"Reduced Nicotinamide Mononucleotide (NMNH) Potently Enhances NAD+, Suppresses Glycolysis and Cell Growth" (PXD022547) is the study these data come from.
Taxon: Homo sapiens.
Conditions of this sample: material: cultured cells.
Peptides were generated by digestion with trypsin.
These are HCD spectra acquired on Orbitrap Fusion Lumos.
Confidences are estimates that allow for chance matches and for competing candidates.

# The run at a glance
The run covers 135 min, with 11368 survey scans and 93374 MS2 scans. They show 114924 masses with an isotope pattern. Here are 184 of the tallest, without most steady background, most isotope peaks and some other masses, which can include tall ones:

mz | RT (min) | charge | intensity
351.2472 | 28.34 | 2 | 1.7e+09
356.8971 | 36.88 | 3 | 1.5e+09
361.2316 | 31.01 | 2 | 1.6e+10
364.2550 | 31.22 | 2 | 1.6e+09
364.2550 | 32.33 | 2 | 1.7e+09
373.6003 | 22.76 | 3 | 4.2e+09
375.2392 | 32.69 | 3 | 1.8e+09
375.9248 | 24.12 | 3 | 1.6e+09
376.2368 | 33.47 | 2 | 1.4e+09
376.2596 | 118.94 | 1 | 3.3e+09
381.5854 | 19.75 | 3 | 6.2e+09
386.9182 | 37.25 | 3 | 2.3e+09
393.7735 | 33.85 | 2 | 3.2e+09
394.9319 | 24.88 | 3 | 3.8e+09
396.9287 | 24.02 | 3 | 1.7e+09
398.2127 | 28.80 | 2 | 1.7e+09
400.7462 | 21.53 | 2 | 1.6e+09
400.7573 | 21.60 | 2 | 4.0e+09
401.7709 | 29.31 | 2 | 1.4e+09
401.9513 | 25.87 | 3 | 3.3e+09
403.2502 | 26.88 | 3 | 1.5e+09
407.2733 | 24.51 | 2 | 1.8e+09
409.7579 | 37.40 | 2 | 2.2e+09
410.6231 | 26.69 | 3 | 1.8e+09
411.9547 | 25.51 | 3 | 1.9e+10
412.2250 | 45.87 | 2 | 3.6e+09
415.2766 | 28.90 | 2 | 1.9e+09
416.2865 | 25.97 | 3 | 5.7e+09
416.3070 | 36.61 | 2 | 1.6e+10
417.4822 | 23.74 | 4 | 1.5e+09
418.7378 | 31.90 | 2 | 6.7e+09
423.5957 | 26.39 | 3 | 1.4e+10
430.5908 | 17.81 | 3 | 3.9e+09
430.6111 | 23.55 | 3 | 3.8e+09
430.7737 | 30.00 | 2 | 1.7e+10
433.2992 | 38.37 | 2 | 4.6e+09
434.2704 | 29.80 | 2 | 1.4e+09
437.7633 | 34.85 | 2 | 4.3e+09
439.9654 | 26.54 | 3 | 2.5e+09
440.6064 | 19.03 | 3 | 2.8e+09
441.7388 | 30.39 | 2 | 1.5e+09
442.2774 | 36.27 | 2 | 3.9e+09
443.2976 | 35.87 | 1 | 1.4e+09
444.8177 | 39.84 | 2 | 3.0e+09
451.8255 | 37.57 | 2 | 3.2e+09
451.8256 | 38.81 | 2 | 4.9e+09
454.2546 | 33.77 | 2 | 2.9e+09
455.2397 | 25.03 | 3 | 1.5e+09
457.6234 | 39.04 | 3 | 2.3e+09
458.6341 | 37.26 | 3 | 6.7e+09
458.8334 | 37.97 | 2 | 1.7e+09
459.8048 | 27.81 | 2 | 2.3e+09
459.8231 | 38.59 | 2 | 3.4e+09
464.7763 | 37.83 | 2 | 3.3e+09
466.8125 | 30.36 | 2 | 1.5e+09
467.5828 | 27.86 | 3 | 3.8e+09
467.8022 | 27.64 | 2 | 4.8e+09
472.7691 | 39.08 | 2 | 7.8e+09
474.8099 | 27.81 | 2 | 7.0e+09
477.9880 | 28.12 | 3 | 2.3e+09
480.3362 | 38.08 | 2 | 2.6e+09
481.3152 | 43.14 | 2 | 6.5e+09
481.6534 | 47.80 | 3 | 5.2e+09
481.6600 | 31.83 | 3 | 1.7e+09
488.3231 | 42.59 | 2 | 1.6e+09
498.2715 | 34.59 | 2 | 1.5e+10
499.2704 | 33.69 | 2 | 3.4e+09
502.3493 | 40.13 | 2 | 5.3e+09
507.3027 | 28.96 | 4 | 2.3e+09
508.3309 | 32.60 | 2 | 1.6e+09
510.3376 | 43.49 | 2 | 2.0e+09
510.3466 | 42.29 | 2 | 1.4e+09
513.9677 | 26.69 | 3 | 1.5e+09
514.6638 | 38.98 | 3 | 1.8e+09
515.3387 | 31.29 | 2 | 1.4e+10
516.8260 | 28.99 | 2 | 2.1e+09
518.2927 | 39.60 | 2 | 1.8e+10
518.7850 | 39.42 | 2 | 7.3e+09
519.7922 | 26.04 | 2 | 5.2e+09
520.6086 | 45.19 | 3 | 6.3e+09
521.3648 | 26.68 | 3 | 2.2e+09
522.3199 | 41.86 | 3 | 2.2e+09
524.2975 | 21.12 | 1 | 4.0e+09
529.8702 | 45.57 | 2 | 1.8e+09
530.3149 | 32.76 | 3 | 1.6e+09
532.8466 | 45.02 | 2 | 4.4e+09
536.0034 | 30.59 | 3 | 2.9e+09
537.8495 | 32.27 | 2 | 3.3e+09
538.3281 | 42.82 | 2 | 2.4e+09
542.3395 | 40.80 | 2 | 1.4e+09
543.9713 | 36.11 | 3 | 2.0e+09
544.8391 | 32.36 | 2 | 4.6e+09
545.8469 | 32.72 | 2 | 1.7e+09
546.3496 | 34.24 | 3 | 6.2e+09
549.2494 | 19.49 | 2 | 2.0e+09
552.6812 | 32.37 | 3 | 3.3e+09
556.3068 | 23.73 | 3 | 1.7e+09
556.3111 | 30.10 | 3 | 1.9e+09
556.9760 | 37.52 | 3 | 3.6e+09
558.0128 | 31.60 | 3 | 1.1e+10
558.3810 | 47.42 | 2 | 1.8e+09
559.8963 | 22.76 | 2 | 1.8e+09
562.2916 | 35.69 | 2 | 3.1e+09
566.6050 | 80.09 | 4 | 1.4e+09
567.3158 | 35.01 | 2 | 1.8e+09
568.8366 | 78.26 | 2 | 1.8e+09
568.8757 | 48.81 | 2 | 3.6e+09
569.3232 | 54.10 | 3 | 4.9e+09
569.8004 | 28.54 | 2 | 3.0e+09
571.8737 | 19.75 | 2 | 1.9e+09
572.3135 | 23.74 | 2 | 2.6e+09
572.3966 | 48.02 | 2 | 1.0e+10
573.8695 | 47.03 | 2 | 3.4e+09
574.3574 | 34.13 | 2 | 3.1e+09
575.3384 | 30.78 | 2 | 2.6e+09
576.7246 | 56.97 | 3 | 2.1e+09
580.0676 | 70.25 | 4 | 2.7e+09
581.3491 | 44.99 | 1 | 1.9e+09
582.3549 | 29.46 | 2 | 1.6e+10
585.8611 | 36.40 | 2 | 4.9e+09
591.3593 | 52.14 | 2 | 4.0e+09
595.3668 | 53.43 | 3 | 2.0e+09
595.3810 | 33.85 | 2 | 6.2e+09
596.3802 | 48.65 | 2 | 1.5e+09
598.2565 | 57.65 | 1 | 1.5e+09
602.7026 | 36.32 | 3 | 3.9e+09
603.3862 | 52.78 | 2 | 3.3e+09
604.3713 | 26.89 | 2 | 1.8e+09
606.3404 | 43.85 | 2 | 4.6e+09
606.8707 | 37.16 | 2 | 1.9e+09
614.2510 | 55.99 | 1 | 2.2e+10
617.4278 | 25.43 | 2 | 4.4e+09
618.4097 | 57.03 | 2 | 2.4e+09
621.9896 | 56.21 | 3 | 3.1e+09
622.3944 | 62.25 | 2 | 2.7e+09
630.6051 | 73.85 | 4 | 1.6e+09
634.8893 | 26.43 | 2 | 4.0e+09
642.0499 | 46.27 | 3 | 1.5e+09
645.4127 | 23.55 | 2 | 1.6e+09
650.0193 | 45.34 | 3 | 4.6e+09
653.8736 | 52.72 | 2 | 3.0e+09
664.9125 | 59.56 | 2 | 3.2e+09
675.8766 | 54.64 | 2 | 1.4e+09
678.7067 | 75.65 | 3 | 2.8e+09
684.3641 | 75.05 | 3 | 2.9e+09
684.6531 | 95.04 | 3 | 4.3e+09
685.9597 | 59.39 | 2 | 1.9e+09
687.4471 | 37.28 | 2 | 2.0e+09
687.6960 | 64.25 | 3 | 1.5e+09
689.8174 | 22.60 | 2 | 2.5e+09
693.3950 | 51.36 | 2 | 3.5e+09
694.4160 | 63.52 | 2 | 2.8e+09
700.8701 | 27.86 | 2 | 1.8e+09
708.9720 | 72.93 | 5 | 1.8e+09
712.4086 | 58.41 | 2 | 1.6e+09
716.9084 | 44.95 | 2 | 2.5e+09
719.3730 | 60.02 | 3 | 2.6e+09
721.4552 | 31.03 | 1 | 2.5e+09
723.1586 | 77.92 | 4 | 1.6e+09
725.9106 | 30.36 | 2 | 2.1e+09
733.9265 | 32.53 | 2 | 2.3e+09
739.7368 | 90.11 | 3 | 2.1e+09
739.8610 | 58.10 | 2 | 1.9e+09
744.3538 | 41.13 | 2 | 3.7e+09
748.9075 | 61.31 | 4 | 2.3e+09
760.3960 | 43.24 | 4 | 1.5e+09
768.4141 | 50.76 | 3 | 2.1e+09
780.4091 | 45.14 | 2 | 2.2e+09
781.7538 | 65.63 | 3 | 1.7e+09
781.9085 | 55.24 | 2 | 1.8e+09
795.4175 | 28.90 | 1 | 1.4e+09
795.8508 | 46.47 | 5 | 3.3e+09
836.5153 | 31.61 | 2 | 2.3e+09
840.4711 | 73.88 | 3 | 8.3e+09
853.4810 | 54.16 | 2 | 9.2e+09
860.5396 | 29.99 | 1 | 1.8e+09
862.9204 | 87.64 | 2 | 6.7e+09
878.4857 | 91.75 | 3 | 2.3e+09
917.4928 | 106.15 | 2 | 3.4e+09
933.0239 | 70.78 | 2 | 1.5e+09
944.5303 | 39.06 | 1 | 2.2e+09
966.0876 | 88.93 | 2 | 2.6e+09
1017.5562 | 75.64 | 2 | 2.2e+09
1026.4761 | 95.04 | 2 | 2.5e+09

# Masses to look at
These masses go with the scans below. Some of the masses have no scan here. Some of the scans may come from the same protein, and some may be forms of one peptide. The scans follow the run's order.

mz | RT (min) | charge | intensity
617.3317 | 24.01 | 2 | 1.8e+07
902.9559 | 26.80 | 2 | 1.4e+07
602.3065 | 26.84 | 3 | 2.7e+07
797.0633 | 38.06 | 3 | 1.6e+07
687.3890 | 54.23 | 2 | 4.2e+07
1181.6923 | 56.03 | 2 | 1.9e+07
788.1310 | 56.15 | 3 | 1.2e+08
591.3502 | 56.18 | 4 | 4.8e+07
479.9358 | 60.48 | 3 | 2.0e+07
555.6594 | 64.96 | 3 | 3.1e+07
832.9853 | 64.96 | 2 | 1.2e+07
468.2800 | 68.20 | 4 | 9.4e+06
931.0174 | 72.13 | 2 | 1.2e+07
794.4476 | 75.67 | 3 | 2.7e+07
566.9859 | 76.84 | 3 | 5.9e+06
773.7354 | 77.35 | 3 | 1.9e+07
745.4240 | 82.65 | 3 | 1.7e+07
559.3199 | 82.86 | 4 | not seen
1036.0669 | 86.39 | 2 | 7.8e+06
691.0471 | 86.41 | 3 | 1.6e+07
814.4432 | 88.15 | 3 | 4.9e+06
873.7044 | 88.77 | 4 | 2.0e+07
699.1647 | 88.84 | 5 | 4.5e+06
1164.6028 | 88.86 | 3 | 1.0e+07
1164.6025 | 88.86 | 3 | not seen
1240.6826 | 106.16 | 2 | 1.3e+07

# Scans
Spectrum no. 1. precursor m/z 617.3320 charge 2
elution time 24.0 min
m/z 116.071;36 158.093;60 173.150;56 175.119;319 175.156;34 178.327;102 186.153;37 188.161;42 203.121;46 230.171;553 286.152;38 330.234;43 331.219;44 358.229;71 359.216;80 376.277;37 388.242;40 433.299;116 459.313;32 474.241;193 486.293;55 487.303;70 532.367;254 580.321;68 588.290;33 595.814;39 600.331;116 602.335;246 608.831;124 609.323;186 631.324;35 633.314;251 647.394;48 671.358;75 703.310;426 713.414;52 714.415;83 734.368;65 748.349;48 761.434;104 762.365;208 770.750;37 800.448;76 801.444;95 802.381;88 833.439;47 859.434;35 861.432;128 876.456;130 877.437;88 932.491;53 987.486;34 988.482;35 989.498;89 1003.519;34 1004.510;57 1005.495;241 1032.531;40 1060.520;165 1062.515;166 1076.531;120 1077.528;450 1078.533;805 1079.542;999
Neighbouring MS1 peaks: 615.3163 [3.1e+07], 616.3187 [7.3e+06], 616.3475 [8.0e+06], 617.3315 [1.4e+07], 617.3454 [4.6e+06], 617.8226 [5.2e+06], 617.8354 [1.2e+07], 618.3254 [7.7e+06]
Interpretation: [+229.1629]-QQNISMQR
ID confidence: 70%
Labelled peaks:
* 175.12 = y1 +R
* 358.23 = b1 +[+229.1629]-Q
* 486.29 = b2 +Q
* 600.33 = b3 +N
* 713.41 = b4 +I
* 800.45 = b5 +S
* 158.09 = y1-NH3
* 286.15 = y2-NH3
* 330.23 = a1
* 230.17 = tag ion

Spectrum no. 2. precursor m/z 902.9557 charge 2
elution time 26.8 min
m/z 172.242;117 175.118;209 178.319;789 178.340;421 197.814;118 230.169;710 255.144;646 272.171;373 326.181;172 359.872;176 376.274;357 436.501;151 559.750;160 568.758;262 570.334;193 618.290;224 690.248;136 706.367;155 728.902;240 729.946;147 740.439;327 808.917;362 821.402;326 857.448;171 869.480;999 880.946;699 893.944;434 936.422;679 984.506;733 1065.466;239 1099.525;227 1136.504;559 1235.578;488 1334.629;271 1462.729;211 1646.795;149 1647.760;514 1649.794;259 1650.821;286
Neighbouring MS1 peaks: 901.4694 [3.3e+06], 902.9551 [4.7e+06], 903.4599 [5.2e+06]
Interpretation: TSC[+57.0215]K[+229.1629]DDEAVVQAPR
ID confidence: 99%
Labelled peaks:
* 175.12 = y1 +R
* 272.17 = y2 +P
* 570.33 = y5 +VQA
* 740.44 = y7 +AV
* 869.48 = y8 +E
* 984.51 = y9 +D
* 1099.53 = y10 +D
* 728.90 = y11++ +K[+229.1629]
* 808.92 = y12++ +C[+57.0215]
* 706.37 = b4
* 821.40 = b5 +D
* 936.42 = b6 +D
* 1065.47 = b7 +E
* 1136.50 = b8 +A
* 568.76 = b8++
* 1235.58 = b9 +V
* 618.29 = b9++
* 1334.63 = b10 +V
* 255.14 = y2-NH3
* 326.18 = y3-NH3
* 559.75 = b8-H2O++
* 893.94 = parent-H2O++
* 230.17 = tag ion

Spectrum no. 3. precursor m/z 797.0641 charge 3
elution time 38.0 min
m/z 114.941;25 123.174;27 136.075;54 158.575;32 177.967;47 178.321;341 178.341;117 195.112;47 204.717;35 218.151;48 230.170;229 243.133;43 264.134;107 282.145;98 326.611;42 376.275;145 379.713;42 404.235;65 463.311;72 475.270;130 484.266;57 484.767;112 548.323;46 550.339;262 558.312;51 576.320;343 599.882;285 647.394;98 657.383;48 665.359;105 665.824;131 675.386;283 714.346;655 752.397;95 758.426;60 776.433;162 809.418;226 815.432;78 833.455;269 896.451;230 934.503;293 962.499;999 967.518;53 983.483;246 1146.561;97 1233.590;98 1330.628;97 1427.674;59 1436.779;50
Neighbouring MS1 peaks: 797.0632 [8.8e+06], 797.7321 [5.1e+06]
Interpretation: [+229.1629]-SSATVTGEPPSYSSGSDSSK[+229.1629]
ID confidence: 99%
Labelled peaks:
* 376.28 = y1 +K[+229.1629]
* 463.31 = y2 +S
* 550.34 = y3 +S
* 665.36 = y4 +D
* 752.40 = y5 +S
* 809.42 = y6 +G
* 896.45 = y7 +S
* 983.48 = y8 +S
* 1233.59 = y10 +SY
* 1330.63 = y11 +P
* 665.82 = y11++
* 1427.67 = y12 +P
* 714.35 = y12++
* 404.24 = b2 +[+229.1629]-SS
* 475.27 = b3 +A
* 576.32 = b4 +T
* 675.39 = b5 +V
* 776.43 = b6 +T
* 833.46 = b7 +G
* 962.50 = b8 +E
* 558.31 = b4-H2O
* 657.38 = b5-H2O
* 758.43 = b6-H2O
* 548.32 = a4
* 647.39 = a5
* 934.50 = a8
* 195.11 = int. PP
* 264.13 = int. PPS-H2O
* 282.15 = int. PPS
* 136.08 = imm. Y
* 230.17 = tag ion

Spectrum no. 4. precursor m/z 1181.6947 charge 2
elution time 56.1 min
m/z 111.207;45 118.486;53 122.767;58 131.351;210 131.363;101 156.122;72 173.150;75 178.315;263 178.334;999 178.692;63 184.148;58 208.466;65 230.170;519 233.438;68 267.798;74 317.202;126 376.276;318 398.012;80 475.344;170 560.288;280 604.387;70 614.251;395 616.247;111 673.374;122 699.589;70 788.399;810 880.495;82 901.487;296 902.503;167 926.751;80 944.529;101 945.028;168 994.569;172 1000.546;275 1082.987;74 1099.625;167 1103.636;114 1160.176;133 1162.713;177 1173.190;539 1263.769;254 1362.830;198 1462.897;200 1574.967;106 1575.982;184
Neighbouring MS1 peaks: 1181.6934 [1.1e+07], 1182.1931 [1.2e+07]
Interpretation: [+229.1629]-SGGELDIVVTSNK[+229.1629]EVK[+229.1629]
ID confidence: 99%
Labelled peaks:
* 376.28 = y1 +K[+229.1629]
* 475.34 = y2 +V
* 604.39 = y3 +E
* 1162.71 = y6 +SNK[+229.1629]
* 1263.77 = y7 +T
* 1362.83 = y8 +V
* 1574.97 = y10 +IV
* 317.20 = b1 +[+229.1629]-S
* 560.29 = b4 +GGE
* 673.37 = b5 +L
* 788.40 = b6 +D
* 901.49 = b7 +I
* 1000.55 = b8 +V
* 1099.63 = b9 +V
* 944.53 = b14++
* 1173.19 = parent-NH3++
* 230.17 = tag ion
* 945.03 = b14++ isotope
* 1575.98 = y10 isotope

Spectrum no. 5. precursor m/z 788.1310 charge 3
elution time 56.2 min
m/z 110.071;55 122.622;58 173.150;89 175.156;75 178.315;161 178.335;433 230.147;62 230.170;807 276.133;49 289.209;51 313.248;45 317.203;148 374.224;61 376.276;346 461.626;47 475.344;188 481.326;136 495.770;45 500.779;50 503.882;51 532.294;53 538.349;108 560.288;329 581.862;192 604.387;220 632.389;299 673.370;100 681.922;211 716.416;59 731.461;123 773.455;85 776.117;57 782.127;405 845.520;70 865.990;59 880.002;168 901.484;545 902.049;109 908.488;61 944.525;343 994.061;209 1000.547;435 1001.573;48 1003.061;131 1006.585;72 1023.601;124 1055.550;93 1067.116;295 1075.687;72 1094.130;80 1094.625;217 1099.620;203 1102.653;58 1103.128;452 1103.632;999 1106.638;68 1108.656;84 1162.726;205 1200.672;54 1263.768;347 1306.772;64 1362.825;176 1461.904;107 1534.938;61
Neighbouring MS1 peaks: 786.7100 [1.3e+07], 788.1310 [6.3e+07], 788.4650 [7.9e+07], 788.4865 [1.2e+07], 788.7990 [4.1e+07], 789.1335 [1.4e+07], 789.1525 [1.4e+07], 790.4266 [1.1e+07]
The same neutral mass as scan 4, at another charge and at about the same time. Shared peaks include that scan's b9, b14++, y1, y2, y3, y6, y7 and y8.
Interpretation: [+229.1629]-SGGELDIVVTSNK[+229.1629]EVK[+229.1629]
ID confidence: 99%
Labelled peaks:
* 376.28 = y1 +K[+229.1629]
* 475.34 = y2 +V
* 604.39 = y3 +E
* 481.33 = y4++ +K[+229.1629]
* 1075.69 = y5 +N
* 538.35 = y5++
* 1162.73 = y6 +S
* 581.86 = y6++
* 1263.77 = y7 +T
* 632.39 = y7++
* 1362.83 = y8 +V
* 681.92 = y8++
* 1461.90 = y9 +V
* 731.46 = y9++
* 845.52 = y11++ +DI
* 902.05 = y12++ +L
* 1023.60 = y15++ +GGE
* 317.20 = b1 +[+229.1629]-S
* 374.22 = b2 +G
* 560.29 = b4 +GE
* 673.37 = b5 +L
* 901.48 = b7 +DI
* 1000.55 = b8 +V
* 1099.62 = b9 +V
* 1200.67 = b10 +T
* 880.00 = b13++ +SNK[+229.1629]
* 944.53 = b14++ +E
* 994.06 = b15++ +V
* 289.21 = a1
* 532.29 = a4
* 782.13 = parent-H2O+++
* 230.17 = tag ion

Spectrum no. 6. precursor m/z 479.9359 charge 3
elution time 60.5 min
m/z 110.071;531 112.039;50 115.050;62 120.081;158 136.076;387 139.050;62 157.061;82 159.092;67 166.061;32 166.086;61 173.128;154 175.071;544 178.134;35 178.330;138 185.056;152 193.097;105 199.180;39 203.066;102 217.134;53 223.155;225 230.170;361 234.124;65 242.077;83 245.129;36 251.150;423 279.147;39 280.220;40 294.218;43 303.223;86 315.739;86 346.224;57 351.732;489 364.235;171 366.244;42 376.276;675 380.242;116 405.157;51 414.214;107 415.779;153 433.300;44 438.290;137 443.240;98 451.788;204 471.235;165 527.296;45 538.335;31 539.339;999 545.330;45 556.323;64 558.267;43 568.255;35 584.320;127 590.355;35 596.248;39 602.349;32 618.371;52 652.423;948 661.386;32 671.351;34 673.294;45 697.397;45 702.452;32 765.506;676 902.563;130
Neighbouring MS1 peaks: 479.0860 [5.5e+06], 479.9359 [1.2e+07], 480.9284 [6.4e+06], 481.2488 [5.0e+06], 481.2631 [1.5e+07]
Interpretation: DSGYLHLLYK[+229.1629]
ID confidence: 99%
Labelled peaks:
* 376.28 = y1 +K[+229.1629]
* 539.34 = y2 +Y
* 652.42 = y3 +L
* 765.51 = y4 +L
* 902.56 = y5 +H
* 451.79 = y5++
* 618.37 = y8++ +GYL
* 203.07 = b2 +DS
* 673.29 = b6
* 185.06 = b2-H2O
* 242.08 = b3-H2O
* 175.07 = a2
* 223.16 = int. LH-CO
* 251.15 = int. LH
* 364.24 = int. LHL
* 414.21 = int. YLH
* 471.24 = int. GYLH
* 527.30 = int. YLHL
* 110.07 = imm. H
* 136.08 = imm. Y
* 230.17 = tag ion

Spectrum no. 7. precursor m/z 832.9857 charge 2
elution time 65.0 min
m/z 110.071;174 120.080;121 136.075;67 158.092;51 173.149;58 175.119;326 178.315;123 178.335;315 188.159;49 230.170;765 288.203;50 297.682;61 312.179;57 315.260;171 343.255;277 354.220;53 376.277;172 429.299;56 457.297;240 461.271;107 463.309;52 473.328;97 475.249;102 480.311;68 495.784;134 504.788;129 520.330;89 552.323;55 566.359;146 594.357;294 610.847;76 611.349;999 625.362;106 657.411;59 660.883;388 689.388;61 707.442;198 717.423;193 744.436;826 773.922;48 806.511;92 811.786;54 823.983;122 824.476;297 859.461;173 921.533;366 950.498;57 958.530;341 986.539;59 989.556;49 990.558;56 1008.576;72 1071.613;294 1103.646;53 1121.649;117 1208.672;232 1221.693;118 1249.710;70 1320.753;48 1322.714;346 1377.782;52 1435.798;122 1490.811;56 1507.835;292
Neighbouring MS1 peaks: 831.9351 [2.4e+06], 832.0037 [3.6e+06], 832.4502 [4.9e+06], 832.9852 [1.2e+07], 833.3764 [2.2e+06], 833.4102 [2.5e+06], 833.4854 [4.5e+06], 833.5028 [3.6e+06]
Interpretation: [+229.1629]-LNHLVDSLQQLR
ID confidence: 99%
Labelled peaks:
* 175.12 = y1 +R
* 288.20 = y2 +L
* 657.41 = y5 +LQQ
* 744.44 = y6 +S
* 859.46 = y7 +D
* 958.53 = y8 +V
* 1071.61 = y9 +L
* 1208.67 = y10 +H
* 1322.71 = y11 +N
* 343.26 = b1 +[+229.1629]-L
* 457.30 = b2 +N
* 594.36 = b3 +H
* 707.44 = b4 +L
* 806.51 = b5 +V
* 921.53 = b6 +D
* 461.27 = b6++
* 1008.58 = b7 +S
* 504.79 = b7++
* 1121.65 = b8 +L
* 1249.71 = b9 +Q
* 625.36 = b9++
* 1377.78 = b10 +Q
* 689.39 = b10++
* 158.09 = y1-NH3
* 990.56 = b7-H2O
* 495.78 = b7-H2O++
* 1103.65 = b8-H2O
* 552.32 = b8-H2O++
* 315.26 = a1
* 429.30 = a2
* 566.36 = a3
* 823.98 = parent-H2O++
* 824.48 = parent-NH3++
* 110.07 = imm. H
* 230.17 = tag ion

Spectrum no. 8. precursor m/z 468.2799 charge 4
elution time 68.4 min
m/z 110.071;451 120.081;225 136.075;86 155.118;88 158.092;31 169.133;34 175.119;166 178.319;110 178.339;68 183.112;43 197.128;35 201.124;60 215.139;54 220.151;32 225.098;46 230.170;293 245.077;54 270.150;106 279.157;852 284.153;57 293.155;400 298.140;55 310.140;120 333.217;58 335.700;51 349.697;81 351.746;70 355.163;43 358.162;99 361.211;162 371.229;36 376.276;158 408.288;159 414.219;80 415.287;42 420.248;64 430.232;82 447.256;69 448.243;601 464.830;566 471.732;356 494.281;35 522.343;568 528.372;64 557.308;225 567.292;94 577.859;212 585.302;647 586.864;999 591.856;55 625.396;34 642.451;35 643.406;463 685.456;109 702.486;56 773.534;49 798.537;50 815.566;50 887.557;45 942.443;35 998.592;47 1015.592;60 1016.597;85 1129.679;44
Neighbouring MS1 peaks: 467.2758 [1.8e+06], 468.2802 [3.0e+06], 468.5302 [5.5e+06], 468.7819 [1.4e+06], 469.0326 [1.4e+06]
Interpretation: [+229.1629]-MSHLEDILGK[+229.1629]LR
ID confidence: 99%
Labelled peaks:
* 175.12 = y1 +R
* 702.49 = y4 +GK[+229.1629]L
* 351.75 = y4++
* 815.57 = y5 +L
* 408.29 = y5++
* 464.83 = y6++ +I
* 522.34 = y7++ +D
* 586.86 = y8++ +E
* 643.41 = y9++ +L
* 361.21 = b1 +[+229.1629]-M
* 448.24 = b2 +S
* 585.30 = b3 +H
* 293.16 = b3++
* 349.70 = b4++ +L
* 414.22 = b5++ +E
* 471.73 = b6++ +D
* 158.09 = y1-NH3
* 685.46 = y4-NH3
* 798.54 = y5-NH3
* 577.86 = y8-H2O++
* 430.23 = b2-H2O
* 567.29 = b3-H2O
* 284.15 = b3-H2O++
* 333.22 = a1
* 420.25 = a2
* 557.31 = a3
* 225.10 = int. SH
* 245.08 = int. ED
* 358.16 = int. LED
* 415.29 = int. GK[+229.1629]
* 528.37 = int. LGK[+229.1629]
* 110.07 = imm. H
* 230.17 = tag ion

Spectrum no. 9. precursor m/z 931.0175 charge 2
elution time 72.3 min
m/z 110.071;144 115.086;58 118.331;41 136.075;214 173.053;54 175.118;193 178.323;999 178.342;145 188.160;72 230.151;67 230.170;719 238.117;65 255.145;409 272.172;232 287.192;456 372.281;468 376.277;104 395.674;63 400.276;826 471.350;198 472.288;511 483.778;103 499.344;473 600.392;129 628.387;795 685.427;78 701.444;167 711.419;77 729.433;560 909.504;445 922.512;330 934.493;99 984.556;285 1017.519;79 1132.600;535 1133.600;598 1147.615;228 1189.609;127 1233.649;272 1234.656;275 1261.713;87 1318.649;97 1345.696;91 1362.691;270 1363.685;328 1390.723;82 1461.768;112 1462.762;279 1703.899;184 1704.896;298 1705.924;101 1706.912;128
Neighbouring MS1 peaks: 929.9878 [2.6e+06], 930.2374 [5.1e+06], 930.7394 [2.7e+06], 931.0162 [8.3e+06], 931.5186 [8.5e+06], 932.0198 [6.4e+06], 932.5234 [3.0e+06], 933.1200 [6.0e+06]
Interpretation: [+229.1629]-GLVETPTGYIESLPR
ID confidence: 99%
Labelled peaks:
* 175.12 = y1 +R
* 272.17 = y2 +P
* 472.29 = y4 +SL
* 934.49 = y8
* 1132.60 = y10 +PT
* 1233.65 = y11 +T
* 1362.69 = y12 +E
* 1461.77 = y13 +V
* 287.19 = b1 +[+229.1629]-G
* 400.28 = b2 +L
* 499.34 = b3 +V
* 628.39 = b4 +E
* 729.43 = b5 +T
* 984.56 = b8 +PTG
* 1147.62 = b9 +Y
* 255.15 = y2-NH3
* 711.42 = b5-H2O
* 372.28 = a2
* 471.35 = a3
* 600.39 = a4
* 701.44 = a5
* 922.51 = parent-NH3++
* 136.08 = imm. Y
* 230.17 = tag ion
* 1133.60 = y10 isotope
* 1234.66 = y11 isotope
* 1363.69 = y12 isotope

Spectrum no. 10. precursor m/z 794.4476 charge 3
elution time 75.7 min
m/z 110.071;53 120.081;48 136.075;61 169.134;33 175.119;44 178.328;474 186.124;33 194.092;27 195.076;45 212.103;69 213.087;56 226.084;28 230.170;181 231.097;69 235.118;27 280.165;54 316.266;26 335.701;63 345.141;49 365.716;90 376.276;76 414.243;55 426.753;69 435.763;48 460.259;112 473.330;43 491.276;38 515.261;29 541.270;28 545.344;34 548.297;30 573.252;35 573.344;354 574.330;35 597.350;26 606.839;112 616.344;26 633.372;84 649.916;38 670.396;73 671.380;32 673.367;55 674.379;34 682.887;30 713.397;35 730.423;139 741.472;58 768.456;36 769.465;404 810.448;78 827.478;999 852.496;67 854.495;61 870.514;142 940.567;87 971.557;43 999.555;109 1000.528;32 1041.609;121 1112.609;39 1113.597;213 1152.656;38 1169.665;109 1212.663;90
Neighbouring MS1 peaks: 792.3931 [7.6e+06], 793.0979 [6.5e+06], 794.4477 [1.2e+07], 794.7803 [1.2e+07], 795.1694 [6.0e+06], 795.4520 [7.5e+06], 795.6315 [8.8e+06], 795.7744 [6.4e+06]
Interpretation: [+229.1629]-TELPVTENVQTIPPPYVVR
ID confidence: 99%
Labelled peaks:
* 175.12 = y1 +R
* 633.37 = y5
* 730.42 = y6 +P
* 365.72 = y6++
* 827.48 = y7 +P
* 414.24 = y7++
* 940.57 = y8 +I
* 1041.61 = y9 +T
* 1169.67 = y10 +Q
* 460.26 = b2 +[+229.1629]-TE
* 573.34 = b3 +L
* 670.40 = b4 +P
* 769.47 = b5 +V
* 870.51 = b6 +T
* 999.56 = b7 +E
* 1113.60 = b8 +N
* 1212.66 = b9 +V
* 616.34 = y5-NH3
* 713.40 = y6-NH3
* 810.45 = y7-NH3
* 682.89 = y12-H2O++
* 852.50 = b6-H2O
* 545.34 = a3
* 741.47 = a5
* 971.56 = a7
* 213.09 = int. TE-H2O
* 231.10 = int. TE
* 345.14 = int. TEN
* 136.08 = imm. Y
* 230.17 = tag ion

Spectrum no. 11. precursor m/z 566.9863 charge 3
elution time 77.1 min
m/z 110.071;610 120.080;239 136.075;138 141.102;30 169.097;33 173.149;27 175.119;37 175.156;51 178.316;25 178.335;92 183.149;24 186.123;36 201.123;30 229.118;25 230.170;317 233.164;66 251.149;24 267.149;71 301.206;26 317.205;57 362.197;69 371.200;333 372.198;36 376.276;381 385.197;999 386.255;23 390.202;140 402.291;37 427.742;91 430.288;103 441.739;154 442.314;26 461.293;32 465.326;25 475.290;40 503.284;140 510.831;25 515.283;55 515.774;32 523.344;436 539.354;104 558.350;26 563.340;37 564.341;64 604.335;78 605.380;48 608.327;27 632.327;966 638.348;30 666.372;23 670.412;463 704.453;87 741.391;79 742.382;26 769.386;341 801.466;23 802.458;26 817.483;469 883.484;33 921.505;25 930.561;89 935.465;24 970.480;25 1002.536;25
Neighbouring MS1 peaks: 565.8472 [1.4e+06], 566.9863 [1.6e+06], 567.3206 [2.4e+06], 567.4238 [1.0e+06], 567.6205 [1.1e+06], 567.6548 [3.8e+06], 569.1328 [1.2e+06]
Interpretation: [+229.1629]-C[+57.0215]LEHLFFFK[+229.1629]
ID confidence: 99%
Labelled peaks:
* 376.28 = y1 +K[+229.1629]
* 523.34 = y2 +F
* 670.41 = y3 +F
* 817.48 = y4 +F
* 930.56 = y5 +L
* 390.20 = b1 +[+229.1629]-C[+57.0215]
* 503.28 = b2 +L
* 632.33 = b3 +E
* 769.39 = b4 +H
* 385.20 = b4++
* 441.74 = b5++ +L
* 475.29 = a2
* 604.34 = a3
* 741.39 = a4
* 251.15 = int. HL
* 110.07 = imm. H
* 120.08 = imm. F
* 230.17 = tag ion

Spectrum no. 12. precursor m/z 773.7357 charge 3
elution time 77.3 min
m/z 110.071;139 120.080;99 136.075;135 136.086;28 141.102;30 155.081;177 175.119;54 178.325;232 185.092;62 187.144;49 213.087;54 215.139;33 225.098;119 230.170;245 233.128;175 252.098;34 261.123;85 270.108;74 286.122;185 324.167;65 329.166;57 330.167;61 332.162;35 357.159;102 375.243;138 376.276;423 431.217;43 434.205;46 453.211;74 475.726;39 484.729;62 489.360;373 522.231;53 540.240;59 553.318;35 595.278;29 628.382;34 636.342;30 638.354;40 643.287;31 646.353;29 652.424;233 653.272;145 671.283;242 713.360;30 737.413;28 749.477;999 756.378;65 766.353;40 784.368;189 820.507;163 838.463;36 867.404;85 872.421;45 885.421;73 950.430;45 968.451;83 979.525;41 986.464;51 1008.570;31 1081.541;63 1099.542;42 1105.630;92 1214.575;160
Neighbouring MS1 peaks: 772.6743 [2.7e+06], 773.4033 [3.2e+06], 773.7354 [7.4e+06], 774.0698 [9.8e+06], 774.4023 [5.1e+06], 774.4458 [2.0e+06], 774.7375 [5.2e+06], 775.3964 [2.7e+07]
Interpretation: HSVESMITTLDPGMAPYIK[+229.1629]
ID confidence: 99%
Labelled peaks:
* 376.28 = y1 +K[+229.1629]
* 489.36 = y2 +I
* 652.42 = y3 +Y
* 749.48 = y4 +P
* 375.24 = y4++
* 820.51 = y5 +A
* 1008.57 = y7 +GM
* 1105.63 = y8 +P
* 553.32 = y8++
* 225.10 = b2 +HS
* 324.17 = b3 +V
* 453.21 = b4 +E
* 540.24 = b5 +S
* 671.28 = b6 +M
* 784.37 = b7 +I
* 885.42 = b8 +T
* 986.46 = b9 +T
* 1099.54 = b10 +L
* 1214.58 = b11 +D
* 522.23 = b5-H2O
* 653.27 = b6-H2O
* 766.35 = b7-H2O
* 867.40 = b8-H2O
* 434.21 = b8-H2O++
* 968.45 = b9-H2O
* 484.73 = b9-H2O++
* 1081.54 = b10-H2O
* 643.29 = a6
* 155.08 = int. PG
* 185.09 = int. DP-CO
* 187.14 = int. IT-CO
* 213.09 = int. DP
* 215.14 = int. IT
* 233.13 = int. PY-CO
* 261.12 = int. PY
* 270.11 = int. DPG
* 286.12 = int. PGM
* 330.17 = int. TLD
* 332.16 = int. SMI
* 357.16 = int. PGMA
* 431.22 = int. TTLD
* 110.07 = imm. H
* 136.08 = imm. Y
* 230.17 = tag ion

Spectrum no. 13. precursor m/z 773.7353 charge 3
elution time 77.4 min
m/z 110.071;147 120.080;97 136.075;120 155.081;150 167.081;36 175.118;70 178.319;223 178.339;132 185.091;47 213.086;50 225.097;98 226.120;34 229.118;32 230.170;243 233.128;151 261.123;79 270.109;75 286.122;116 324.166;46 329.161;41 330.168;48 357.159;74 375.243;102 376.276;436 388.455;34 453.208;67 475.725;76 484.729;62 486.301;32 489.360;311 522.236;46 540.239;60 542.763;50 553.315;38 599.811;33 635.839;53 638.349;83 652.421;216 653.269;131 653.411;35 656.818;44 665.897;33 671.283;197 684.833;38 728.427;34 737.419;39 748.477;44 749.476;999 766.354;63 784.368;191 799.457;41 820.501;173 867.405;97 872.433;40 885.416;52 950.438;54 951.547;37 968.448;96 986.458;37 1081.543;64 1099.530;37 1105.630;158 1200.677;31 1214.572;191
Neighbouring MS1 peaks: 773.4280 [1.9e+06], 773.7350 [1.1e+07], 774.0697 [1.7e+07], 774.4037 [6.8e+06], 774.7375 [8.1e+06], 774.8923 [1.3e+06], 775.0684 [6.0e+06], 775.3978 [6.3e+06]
The same precursor as scan 12 and at about the same time. Shared peaks include scan 12's y1, y2, y3, y4, y4++, y5, y8 and y8++.
Interpretation: HSVESMITTLDPGMAPYIK[+229.1629]
ID confidence: 99%
Labelled peaks:
* 376.28 = y1 +K[+229.1629]
* 489.36 = y2 +I
* 652.42 = y3 +Y
* 749.48 = y4 +P
* 375.24 = y4++
* 820.50 = y5 +A
* 951.55 = y6 +M
* 1105.63 = y8 +PG
* 553.32 = y8++
* 225.10 = b2 +HS
* 324.17 = b3 +V
* 453.21 = b4 +E
* 540.24 = b5 +S
* 671.28 = b6 +M
* 784.37 = b7 +I
* 885.42 = b8 +T
* 986.46 = b9 +T
* 1099.53 = b10 +L
* 1214.57 = b11 +D
* 684.83 = b13++ +PG
* 522.24 = b5-H2O
* 653.27 = b6-H2O
* 766.35 = b7-H2O
* 867.41 = b8-H2O
* 968.45 = b9-H2O
* 484.73 = b9-H2O++
* 1081.54 = b10-H2O
* 155.08 = int. PG
* 185.09 = int. DP-CO
* 213.09 = int. DP
* 229.12 = int. VE
* 233.13 = int. PY-CO
* 261.12 = int. PY
* 270.11 = int. DPG
* 286.12 = int. PGM
* 330.17 = int. TLD
* 357.16 = int. PGMA
* 110.07 = imm. H
* 136.08 = imm. Y
* 230.17 = tag ion

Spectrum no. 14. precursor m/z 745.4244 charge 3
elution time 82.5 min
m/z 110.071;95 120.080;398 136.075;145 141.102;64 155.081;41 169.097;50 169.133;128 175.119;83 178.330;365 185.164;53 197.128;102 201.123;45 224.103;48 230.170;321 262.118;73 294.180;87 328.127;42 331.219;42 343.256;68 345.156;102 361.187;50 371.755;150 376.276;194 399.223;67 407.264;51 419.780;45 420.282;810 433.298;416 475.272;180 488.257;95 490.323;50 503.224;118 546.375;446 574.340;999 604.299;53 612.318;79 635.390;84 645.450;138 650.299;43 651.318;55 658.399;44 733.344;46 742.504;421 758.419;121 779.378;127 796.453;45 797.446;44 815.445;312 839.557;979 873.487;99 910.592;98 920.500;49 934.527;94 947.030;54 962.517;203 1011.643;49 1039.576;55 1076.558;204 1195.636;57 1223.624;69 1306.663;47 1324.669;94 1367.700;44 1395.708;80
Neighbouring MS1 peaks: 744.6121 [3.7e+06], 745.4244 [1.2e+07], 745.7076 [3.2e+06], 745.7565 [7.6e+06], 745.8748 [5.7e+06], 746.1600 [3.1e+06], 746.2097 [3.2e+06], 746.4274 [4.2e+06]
Interpretation: [+229.1629]-TSGVPSGFNFTAPPVLGK[+229.1629]
ID confidence: 99%
Labelled peaks:
* 376.28 = y1 +K[+229.1629]
* 433.30 = y2 +G
* 645.45 = y4 +VL
* 742.50 = y5 +P
* 371.76 = y5++
* 839.56 = y6 +P
* 420.28 = y6++
* 910.59 = y7 +A
* 1011.64 = y8 +T
* 331.22 = b1 +[+229.1629]-T
* 475.27 = b3 +SG
* 574.34 = b4 +V
* 758.42 = b6 +PS
* 815.45 = b7 +G
* 962.52 = b8 +F
* 1076.56 = b9 +N
* 1223.62 = b10 +F
* 1324.67 = b11 +T
* 1395.71 = b12 +A
* 1306.66 = b11-H2O
* 1195.64 = a10
* 141.10 = int. AP-CO
* 169.10 = int. AP
* 169.13 = int. VP-CO
* 197.13 = int. VP
* 262.12 = int. FN
* 294.18 = int. PPV
* 407.26 = int. PPVL
* 503.22 = int. PSGFN
* 120.08 = imm. F
* 230.17 = tag ion

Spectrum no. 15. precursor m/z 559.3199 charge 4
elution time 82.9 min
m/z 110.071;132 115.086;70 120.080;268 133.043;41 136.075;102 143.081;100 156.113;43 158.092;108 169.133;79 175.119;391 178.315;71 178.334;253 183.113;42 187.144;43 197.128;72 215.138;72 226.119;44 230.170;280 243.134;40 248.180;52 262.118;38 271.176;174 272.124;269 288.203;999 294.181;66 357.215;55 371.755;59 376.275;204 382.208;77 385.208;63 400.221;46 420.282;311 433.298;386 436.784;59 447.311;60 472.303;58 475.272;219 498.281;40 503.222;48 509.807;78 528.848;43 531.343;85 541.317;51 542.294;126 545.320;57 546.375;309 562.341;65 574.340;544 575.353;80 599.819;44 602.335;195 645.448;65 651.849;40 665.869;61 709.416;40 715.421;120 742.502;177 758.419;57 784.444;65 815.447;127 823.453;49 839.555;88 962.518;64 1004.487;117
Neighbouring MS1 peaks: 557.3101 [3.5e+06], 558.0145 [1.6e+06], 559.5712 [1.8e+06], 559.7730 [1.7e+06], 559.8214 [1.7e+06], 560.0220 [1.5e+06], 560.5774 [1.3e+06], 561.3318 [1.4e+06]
Same neutral mass as scan 14, in a different charge state and at about the same time. The peaks in common include that scan's b8, y1, y2, y4, y5, y5++, y6 and y6++.
Interpretation: [+229.1629]-TSGVPSGFNFTAPPVLGK[+229.1629]
ID confidence: 99%
Labelled peaks:
* 376.28 = y1 +K[+229.1629]
* 433.30 = y2 +G
* 645.45 = y4 +VL
* 742.50 = y5 +P
* 371.76 = y5++
* 839.56 = y6 +P
* 420.28 = y6++
* 475.27 = b3 +[+229.1629]-TSG
* 574.34 = b4 +V
* 758.42 = b6 +PS
* 815.45 = b7 +G
* 962.52 = b8 +F
* 294.18 = int. PPV
* 503.22 = int. PSGFN
* 120.08 = imm. F
* 230.17 = tag ion

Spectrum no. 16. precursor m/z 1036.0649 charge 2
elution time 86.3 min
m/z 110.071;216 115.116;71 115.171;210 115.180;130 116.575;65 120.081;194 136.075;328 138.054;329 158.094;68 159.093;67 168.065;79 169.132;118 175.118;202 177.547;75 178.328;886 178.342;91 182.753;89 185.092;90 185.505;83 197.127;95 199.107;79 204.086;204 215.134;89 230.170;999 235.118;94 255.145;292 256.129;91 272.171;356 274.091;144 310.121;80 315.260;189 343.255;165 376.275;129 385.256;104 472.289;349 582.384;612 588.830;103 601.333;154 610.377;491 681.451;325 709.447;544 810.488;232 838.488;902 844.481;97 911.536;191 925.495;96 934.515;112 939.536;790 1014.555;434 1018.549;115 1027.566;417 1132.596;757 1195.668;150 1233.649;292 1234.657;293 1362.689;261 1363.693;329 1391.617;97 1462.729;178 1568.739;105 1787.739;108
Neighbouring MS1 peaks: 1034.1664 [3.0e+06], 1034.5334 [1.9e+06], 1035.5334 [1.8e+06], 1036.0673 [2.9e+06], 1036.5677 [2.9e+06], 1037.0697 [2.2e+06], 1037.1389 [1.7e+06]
Relative to scan 9, the neutral mass is about 210.09 Da heavier. Recurring here: that scan's y1, y2, y4, y10, y11 and y12. Shifted by that mass: scan 9's b2 to 610.38 (b4 here), b3 to 709.45 (b5 here), b4 to 838.49 (b6 here), b5 to 939.54 (b7 here).
Interpretation: [+229.1629]-LD[-18.0106]GLVETPTGYIESLPR
ID confidence: 85%
Labelled peaks:
* 175.12 = y1 +R
* 272.17 = y2 +P
* 385.26 = y3 +L
* 472.29 = y4 +S
* 601.33 = y5 +E
* 1132.60 = y10
* 1233.65 = y11 +T
* 1362.69 = y12 +E
* 343.26 = b1 +[+229.1629]-L
* 610.38 = b4 +D[-18.0106]GL
* 709.45 = b5 +V
* 838.49 = b6 +E
* 939.54 = b7 +T
* 158.09 = y1-NH3
* 255.15 = y2-NH3
* 315.26 = a1
* 582.38 = a4
* 681.45 = a5
* 810.49 = a6
* 911.54 = a7
* 1027.57 = parent-NH3++
* 199.11 = int. TP
* 256.13 = int. PTG
* 136.08 = imm. Y
* 230.17 = tag ion
* 1234.66 = y11 isotope
* 1363.69 = y12 isotope

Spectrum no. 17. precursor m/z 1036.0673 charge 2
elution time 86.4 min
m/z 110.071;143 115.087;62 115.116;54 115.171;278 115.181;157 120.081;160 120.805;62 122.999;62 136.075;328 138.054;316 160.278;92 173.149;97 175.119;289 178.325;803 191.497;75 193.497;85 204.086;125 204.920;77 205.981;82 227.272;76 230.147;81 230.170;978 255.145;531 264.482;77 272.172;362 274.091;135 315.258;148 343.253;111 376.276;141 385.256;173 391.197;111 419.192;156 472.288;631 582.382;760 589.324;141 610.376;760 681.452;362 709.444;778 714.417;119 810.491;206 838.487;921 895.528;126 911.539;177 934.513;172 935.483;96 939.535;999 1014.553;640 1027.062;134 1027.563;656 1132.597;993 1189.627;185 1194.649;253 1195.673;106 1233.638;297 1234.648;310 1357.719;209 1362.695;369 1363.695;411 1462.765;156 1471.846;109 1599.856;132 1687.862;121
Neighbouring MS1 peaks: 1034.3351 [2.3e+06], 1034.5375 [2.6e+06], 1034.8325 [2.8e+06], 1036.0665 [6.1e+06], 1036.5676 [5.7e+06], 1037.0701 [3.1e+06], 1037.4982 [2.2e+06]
Same precursor as scan 16 and at about the same time. Shared peaks include scan 16's b7, y1, y2, y3, y4, y10, y11 and y12.
Interpretation: [+229.1629]-LD[-18.0106]GLVETPTGYIESLPR
ID confidence: 85%
Labelled peaks:
* 175.12 = y1 +R
* 272.17 = y2 +P
* 385.26 = y3 +L
* 472.29 = y4 +S
* 714.42 = y6 +IE
* 1132.60 = y10
* 1233.64 = y11 +T
* 1362.70 = y12 +E
* 343.25 = b1 +[+229.1629]-L
* 610.38 = b4 +D[-18.0106]GL
* 709.44 = b5 +V
* 838.49 = b6 +E
* 939.54 = b7 +T
* 1194.65 = b10 +PTG
* 1357.72 = b11 +Y
* 1599.86 = b13 +IE
* 255.15 = y2-NH3
* 315.26 = a1
* 582.38 = a4
* 681.45 = a5
* 810.49 = a6
* 911.54 = a7
* 1027.06 = parent-H2O++
* 1027.56 = parent-NH3++
* 419.19 = int. PTGY
* 136.08 = imm. Y
* 230.17 = tag ion
* 1234.65 = y11 isotope
* 1363.70 = y12 isotope

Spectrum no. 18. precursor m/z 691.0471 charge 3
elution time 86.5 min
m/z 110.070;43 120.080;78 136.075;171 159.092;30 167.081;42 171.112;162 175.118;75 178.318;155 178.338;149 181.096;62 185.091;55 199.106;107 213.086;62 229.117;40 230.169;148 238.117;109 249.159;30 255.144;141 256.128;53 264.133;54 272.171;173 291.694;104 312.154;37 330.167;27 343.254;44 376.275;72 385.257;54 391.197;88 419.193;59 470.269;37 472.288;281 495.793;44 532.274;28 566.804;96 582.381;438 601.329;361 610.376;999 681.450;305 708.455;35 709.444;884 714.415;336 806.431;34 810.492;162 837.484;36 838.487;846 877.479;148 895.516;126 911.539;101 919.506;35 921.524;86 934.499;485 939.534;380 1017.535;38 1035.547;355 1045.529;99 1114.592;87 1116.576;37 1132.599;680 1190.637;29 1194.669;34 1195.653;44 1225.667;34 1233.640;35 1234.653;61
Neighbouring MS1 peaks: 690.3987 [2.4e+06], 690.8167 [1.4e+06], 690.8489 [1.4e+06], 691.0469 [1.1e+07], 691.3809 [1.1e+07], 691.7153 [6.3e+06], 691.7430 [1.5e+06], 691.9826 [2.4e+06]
The same neutral mass as scan 17, in a different charge state and at about the same time. The peaks in common include that scan's b7, y1, y2, y3, y4, y6, y10 and y11.
Interpretation: [+229.1629]-LD[-18.0106]GLVETPTGYIESLPR
ID confidence: 85%
Labelled peaks:
* 175.12 = y1 +R
* 272.17 = y2 +P
* 385.26 = y3 +L
* 472.29 = y4 +S
* 601.33 = y5 +E
* 714.42 = y6 +I
* 877.48 = y7 +Y
* 934.50 = y8 +G
* 1035.55 = y9 +T
* 1132.60 = y10 +P
* 566.80 = y10++
* 1233.64 = y11 +T
* 343.25 = b1 +[+229.1629]-L
* 610.38 = b4 +D[-18.0106]GL
* 709.44 = b5 +V
* 838.49 = b6 +E
* 939.53 = b7 +T
* 255.14 = y2-NH3
* 1017.54 = y9-H2O
* 1114.59 = y10-H2O
* 921.52 = b7-H2O
* 582.38 = a4
* 681.45 = a5
* 810.49 = a6
* 911.54 = a7
* 171.11 = int. GL
* 181.10 = int. TP-H2O
* 199.11 = int. TP
* 229.12 = int. VE
* 238.12 = int. PTG-H2O
* 256.13 = int. PTG
* 312.15 = int. VET-H2O
* 330.17 = int. VET
* 419.19 = int. PTGY
* 532.27 = int. PTGYI
* 136.08 = imm. Y
* 230.17 = tag ion

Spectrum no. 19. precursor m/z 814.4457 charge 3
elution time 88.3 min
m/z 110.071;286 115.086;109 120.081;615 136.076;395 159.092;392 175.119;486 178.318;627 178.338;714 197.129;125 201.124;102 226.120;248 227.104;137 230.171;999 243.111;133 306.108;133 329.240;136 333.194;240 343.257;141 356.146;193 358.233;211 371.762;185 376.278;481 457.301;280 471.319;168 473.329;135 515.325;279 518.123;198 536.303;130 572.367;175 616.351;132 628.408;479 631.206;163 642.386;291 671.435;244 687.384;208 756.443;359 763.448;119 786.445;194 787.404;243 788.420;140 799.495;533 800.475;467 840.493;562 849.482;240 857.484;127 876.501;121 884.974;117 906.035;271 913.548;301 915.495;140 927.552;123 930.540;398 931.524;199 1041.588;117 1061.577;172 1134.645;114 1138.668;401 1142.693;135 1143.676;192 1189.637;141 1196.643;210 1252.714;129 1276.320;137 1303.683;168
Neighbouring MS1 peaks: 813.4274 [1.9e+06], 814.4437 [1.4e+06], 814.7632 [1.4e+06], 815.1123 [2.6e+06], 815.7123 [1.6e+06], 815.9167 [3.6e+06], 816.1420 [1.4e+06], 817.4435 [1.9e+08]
Interpretation: [+229.1629]-QLTVQMMQNPQILAALQER
ID confidence: 99%
Labelled peaks:
* 175.12 = y1 +R
* 616.35 = y5
* 687.38 = y6 +A
* 800.48 = y7 +L
* 913.55 = y8 +I
* 1138.67 = y10 +PQ
* 1252.71 = y11 +N
* 358.23 = b1 +[+229.1629]-Q
* 471.32 = b2 +L
* 572.37 = b3 +T
* 671.44 = b4 +V
* 799.50 = b5 +Q
* 930.54 = b6 +M
* 1061.58 = b7 +M
* 1189.64 = b8 +Q
* 1303.68 = b9 +N
* 230.17 = tag ion

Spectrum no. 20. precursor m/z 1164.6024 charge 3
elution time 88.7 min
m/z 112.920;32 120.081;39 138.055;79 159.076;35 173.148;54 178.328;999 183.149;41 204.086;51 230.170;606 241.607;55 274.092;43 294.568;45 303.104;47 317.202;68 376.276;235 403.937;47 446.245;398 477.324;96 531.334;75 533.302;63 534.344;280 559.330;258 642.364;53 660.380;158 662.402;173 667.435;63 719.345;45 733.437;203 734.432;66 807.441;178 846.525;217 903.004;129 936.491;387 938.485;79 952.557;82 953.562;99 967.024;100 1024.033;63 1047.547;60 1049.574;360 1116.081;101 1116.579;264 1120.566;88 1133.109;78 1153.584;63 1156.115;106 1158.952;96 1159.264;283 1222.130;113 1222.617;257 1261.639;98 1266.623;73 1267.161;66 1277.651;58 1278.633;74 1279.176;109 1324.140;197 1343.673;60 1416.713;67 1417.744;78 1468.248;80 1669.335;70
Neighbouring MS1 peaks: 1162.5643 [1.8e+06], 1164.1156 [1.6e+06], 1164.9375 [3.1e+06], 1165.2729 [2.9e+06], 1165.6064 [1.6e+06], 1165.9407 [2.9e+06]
Interpretation: [+229.1629]-SEITFELPDNAK[+229.1629]QC[+57.0215]FYEDIAQGTK[+229.1629]
ID confidence: 99%
Labelled peaks:
* 376.28 = y1 +K[+229.1629]
* 477.32 = y2 +T
* 534.34 = y3 +G
* 662.40 = y4 +Q
* 733.44 = y5 +A
* 846.53 = y6 +I
* 1116.08 = y15++
* 1222.13 = y17++ +PD
* 1416.71 = y20++ +FEL
* 317.20 = b1 +[+229.1629]-S
* 446.25 = b2 +E
* 559.33 = b3 +I
* 660.38 = b4 +T
* 807.44 = b5 +F
* 936.49 = b6 +E
* 1049.57 = b7 +L
* 1261.64 = b9 +PD
* 642.36 = b4-H2O
* 531.33 = a3
* 159.08 = int. GT
* 120.08 = imm. F
* 230.17 = tag ion
* 1116.58 = y15++ isotope

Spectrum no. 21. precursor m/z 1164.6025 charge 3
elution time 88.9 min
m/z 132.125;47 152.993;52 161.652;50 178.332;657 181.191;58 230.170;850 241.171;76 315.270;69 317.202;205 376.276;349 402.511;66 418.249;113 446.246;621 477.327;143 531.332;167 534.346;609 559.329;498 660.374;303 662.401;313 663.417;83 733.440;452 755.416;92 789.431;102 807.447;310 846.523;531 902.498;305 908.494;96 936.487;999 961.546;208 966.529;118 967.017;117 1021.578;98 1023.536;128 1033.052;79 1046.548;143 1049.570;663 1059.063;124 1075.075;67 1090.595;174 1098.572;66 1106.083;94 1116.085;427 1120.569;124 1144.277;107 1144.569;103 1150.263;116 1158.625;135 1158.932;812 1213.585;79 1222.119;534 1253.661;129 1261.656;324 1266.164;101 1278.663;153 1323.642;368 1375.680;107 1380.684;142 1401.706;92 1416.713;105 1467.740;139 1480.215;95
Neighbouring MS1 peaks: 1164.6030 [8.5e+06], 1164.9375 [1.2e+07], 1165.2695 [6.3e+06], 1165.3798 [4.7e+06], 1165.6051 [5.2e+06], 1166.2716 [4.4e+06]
Same precursor as scan 20 and at about the same time. The peaks in common include that scan's y2, y3, y4, y5, y6, y15++, y17++ and y20++.
Interpretation: [+229.1629]-SEITFELPDNAK[+229.1629]QC[+57.0215]FYEDIAQGTK[+229.1629]
ID confidence: 99%
Labelled peaks:
* 376.28 = y1 +K[+229.1629]
* 477.33 = y2 +T
* 534.35 = y3 +G
* 662.40 = y4 +Q
* 733.44 = y5 +A
* 846.52 = y6 +I
* 961.55 = y7 +D
* 1090.60 = y8 +E
* 1253.66 = y9 +Y
* 1023.54 = y13++
* 1059.06 = y14++ +A
* 1116.09 = y15++ +N
* 1222.12 = y17++ +PD
* 1278.66 = y18++ +L
* 1416.71 = y20++ +FE
* 317.20 = b1 +[+229.1629]-S
* 446.25 = b2 +E
* 559.33 = b3 +I
* 660.37 = b4 +T
* 807.45 = b5 +F
* 936.49 = b6 +E
* 1049.57 = b7 +L
* 1261.66 = b9 +PD
* 1375.68 = b10 +N
* 902.50 = b12++ +AK[+229.1629]
* 966.53 = b13++ +Q
* 1046.55 = b14++ +C[+57.0215]
* 1323.64 = b18++
* 789.43 = b5-H2O
* 418.25 = a2
* 531.33 = a3
* 908.49 = a6
* 1021.58 = a7
* 1158.93 = parent-NH3+++
* 230.17 = tag ion

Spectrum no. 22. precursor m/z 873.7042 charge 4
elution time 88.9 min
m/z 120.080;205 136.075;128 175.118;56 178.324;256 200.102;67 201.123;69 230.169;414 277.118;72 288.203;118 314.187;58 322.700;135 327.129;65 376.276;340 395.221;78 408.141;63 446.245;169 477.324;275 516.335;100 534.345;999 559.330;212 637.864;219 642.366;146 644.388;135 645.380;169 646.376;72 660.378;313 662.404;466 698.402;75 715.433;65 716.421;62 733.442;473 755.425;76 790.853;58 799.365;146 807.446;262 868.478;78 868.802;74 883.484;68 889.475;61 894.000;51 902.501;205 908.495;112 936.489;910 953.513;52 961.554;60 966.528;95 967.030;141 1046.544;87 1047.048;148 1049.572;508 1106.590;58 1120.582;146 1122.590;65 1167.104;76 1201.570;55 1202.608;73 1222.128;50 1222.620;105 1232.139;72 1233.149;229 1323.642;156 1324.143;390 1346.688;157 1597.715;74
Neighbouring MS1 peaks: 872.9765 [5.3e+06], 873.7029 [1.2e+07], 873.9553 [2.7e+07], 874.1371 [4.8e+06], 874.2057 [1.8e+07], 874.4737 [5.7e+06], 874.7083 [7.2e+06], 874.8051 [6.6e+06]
Same neutral mass as scan 21, at another charge and at about the same time. Recurring here: that scan's b18++, y1, y2, y3, y4, y5, y7 and y17++.
Interpretation: [+229.1629]-SEITFELPDNAK[+229.1629]QC[+57.0215]FYEDIAQGTK[+229.1629]
ID confidence: 99%
Labelled peaks:
* 376.28 = y1 +K[+229.1629]
* 477.32 = y2 +T
* 534.35 = y3 +G
* 662.40 = y4 +Q
* 733.44 = y5 +A
* 961.55 = y7 +DI
* 1222.13 = y17++
* 446.25 = b2 +[+229.1629]-SE
* 559.33 = b3 +I
* 660.38 = b4 +T
* 807.45 = b5 +F
* 936.49 = b6 +E
* 1049.57 = b7 +L
* 902.50 = b12++
* 966.53 = b13++ +Q
* 1046.54 = b14++ +C[+57.0215]
* 1323.64 = b18++
* 516.34 = y3-H2O
* 644.39 = y4-H2O
* 645.38 = y4-NH3
* 322.70 = y4-H2O++
* 715.43 = y5-H2O
* 716.42 = y5-NH3
* 642.37 = b4-H2O
* 908.50 = a6
* 200.10 = int. AQ
* 277.12 = int. FE
* 327.13 = int. PDN
* 408.14 = int. YED
* 755.43 = int. PDNAK[+229.1629]
* 883.48 = int. PDNAK[+229.1629]Q
* 120.08 = imm. F
* 136.08 = imm. Y
* 230.17 = tag ion
* 967.03 = b13++ isotope
* 1047.05 = b14++ isotope
* 1222.62 = y17++ isotope
* 1324.14 = b18++ isotope

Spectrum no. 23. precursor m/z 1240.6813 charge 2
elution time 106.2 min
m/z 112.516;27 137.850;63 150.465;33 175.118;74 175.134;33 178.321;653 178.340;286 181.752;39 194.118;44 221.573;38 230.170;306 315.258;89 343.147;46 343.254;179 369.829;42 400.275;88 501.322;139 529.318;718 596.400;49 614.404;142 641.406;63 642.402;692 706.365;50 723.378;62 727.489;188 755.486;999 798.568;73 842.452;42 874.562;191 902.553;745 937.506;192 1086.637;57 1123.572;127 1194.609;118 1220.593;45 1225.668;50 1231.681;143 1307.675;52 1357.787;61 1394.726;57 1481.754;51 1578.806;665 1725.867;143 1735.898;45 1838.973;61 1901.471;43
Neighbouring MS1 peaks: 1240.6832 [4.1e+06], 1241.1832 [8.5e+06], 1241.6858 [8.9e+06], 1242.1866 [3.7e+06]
Interpretation: [+229.1629]-LGELLFPSSLAGETLGSFSGLR
ID confidence: 99%
Labelled peaks:
* 175.12 = y1 +R
* 723.38 = y7
* 937.51 = y9 +TL
* 1123.57 = y11 +GE
* 1194.61 = y12 +A
* 1394.73 = y14 +SL
* 1481.75 = y15 +S
* 1578.81 = y16 +P
* 1725.87 = y17 +F
* 1838.97 = y18 +L
* 343.25 = b1 +[+229.1629]-L
* 400.28 = b2 +G
* 529.32 = b3 +E
* 642.40 = b4 +L
* 755.49 = b5 +L
* 902.55 = b6 +F
* 1086.64 = b8 +PS
* 1357.79 = b11 +SLA
* 315.26 = a1
* 501.32 = a3
* 614.40 = a4
* 727.49 = a5
* 874.56 = a6
* 1231.68 = parent-H2O++
* 230.17 = tag ion

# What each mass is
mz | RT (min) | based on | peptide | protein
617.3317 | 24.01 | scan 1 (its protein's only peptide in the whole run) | [+229.1629]-QQNISMQR (uncertain) | PCM1, if the peptide is right (rests on one peptide)
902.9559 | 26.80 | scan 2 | TSC[+57.0215]K[+229.1629]DDEAVVQAPR | NUP214
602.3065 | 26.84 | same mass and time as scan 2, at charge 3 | TSC[+57.0215]K[+229.1629]DDEAVVQAPR | NUP214
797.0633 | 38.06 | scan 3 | [+229.1629]-SSATVTGEPPSYSSGSDSSK[+229.1629] | NUP214
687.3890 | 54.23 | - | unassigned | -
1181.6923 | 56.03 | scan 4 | [+229.1629]-SGGELDIVVTSNK[+229.1629]EVK[+229.1629] | PRRC1
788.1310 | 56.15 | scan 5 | [+229.1629]-SGGELDIVVTSNK[+229.1629]EVK[+229.1629] | PRRC1
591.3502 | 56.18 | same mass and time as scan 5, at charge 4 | [+229.1629]-SGGELDIVVTSNK[+229.1629]EVK[+229.1629] | PRRC1
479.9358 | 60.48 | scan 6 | DSGYLHLLYK[+229.1629] | NUP214
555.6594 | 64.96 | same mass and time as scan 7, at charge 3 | [+229.1629]-LNHLVDSLQQLR | NUP214
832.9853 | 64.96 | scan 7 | [+229.1629]-LNHLVDSLQQLR | NUP214
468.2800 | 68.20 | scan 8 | [+229.1629]-MSHLEDILGK[+229.1629]LR | SUN1
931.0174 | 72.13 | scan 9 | [+229.1629]-GLVETPTGYIESLPR | NAP1L1
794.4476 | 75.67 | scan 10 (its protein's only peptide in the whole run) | [+229.1629]-TELPVTENVQTIPPPYVVR | BABAM1 (rests on one peptide)
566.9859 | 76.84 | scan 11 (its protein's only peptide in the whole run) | [+229.1629]-C[+57.0215]LEHLFFFK[+229.1629] | RXRA (or a close relative) (rests on one peptide)
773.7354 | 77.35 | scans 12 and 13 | HSVESMITTLDPGMAPYIK[+229.1629] | PRRC1
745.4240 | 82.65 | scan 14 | [+229.1629]-TSGVPSGFNFTAPPVLGK[+229.1629] | NUP214
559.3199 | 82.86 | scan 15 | [+229.1629]-TSGVPSGFNFTAPPVLGK[+229.1629] | NUP214
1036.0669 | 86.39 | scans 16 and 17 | [+229.1629]-LD[-18.0106]GLVETPTGYIESLPR | NAP1L1
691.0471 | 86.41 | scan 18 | [+229.1629]-LD[-18.0106]GLVETPTGYIESLPR | NAP1L1
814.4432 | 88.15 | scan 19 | [+229.1629]-QLTVQMMQNPQILAALQER | NAP1L1
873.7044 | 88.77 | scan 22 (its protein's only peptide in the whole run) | [+229.1629]-SEITFELPDNAK[+229.1629]QC[+57.0215]FYEDIAQGTK[+229.1629] | TMED7 (or a close relative) (rests on one peptide)
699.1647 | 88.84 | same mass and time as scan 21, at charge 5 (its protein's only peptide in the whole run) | [+229.1629]-SEITFELPDNAK[+229.1629]QC[+57.0215]FYEDIAQGTK[+229.1629] | TMED7 (or a close relative) (rests on one peptide)
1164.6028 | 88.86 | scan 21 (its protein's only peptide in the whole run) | [+229.1629]-SEITFELPDNAK[+229.1629]QC[+57.0215]FYEDIAQGTK[+229.1629] | TMED7 (or a close relative) (rests on one peptide)
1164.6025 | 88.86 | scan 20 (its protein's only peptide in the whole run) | [+229.1629]-SEITFELPDNAK[+229.1629]QC[+57.0215]FYEDIAQGTK[+229.1629] | TMED7 (or a close relative) (rests on one peptide)
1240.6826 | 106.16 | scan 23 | [+229.1629]-LGELLFPSSLAGETLGSFSGLR | NUP214

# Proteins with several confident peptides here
- Scans 2, 3, 6, 7, 14, 15 and 23: 6 peptides of Nuclear pore complex protein Nup214 (NUP214, P35658). These scans cover residues 491-510, 791-800, 875-886, 1001-1014, 1317-1338 and 1365-1382 of its 2090 residues.
- Scans 4, 5, 12 and 13: 2 peptides of Protein PRRC1 (PRRC1, Q96M27). These scans cover residues 235-269 of its 445 residues.
- Scans 9, 16, 17, 18 and 19: 3 peptides of Nucleosome assembly protein 1-like 1 (NAP1L1, P55209). These scans cover residues 37-72 of its 391 residues.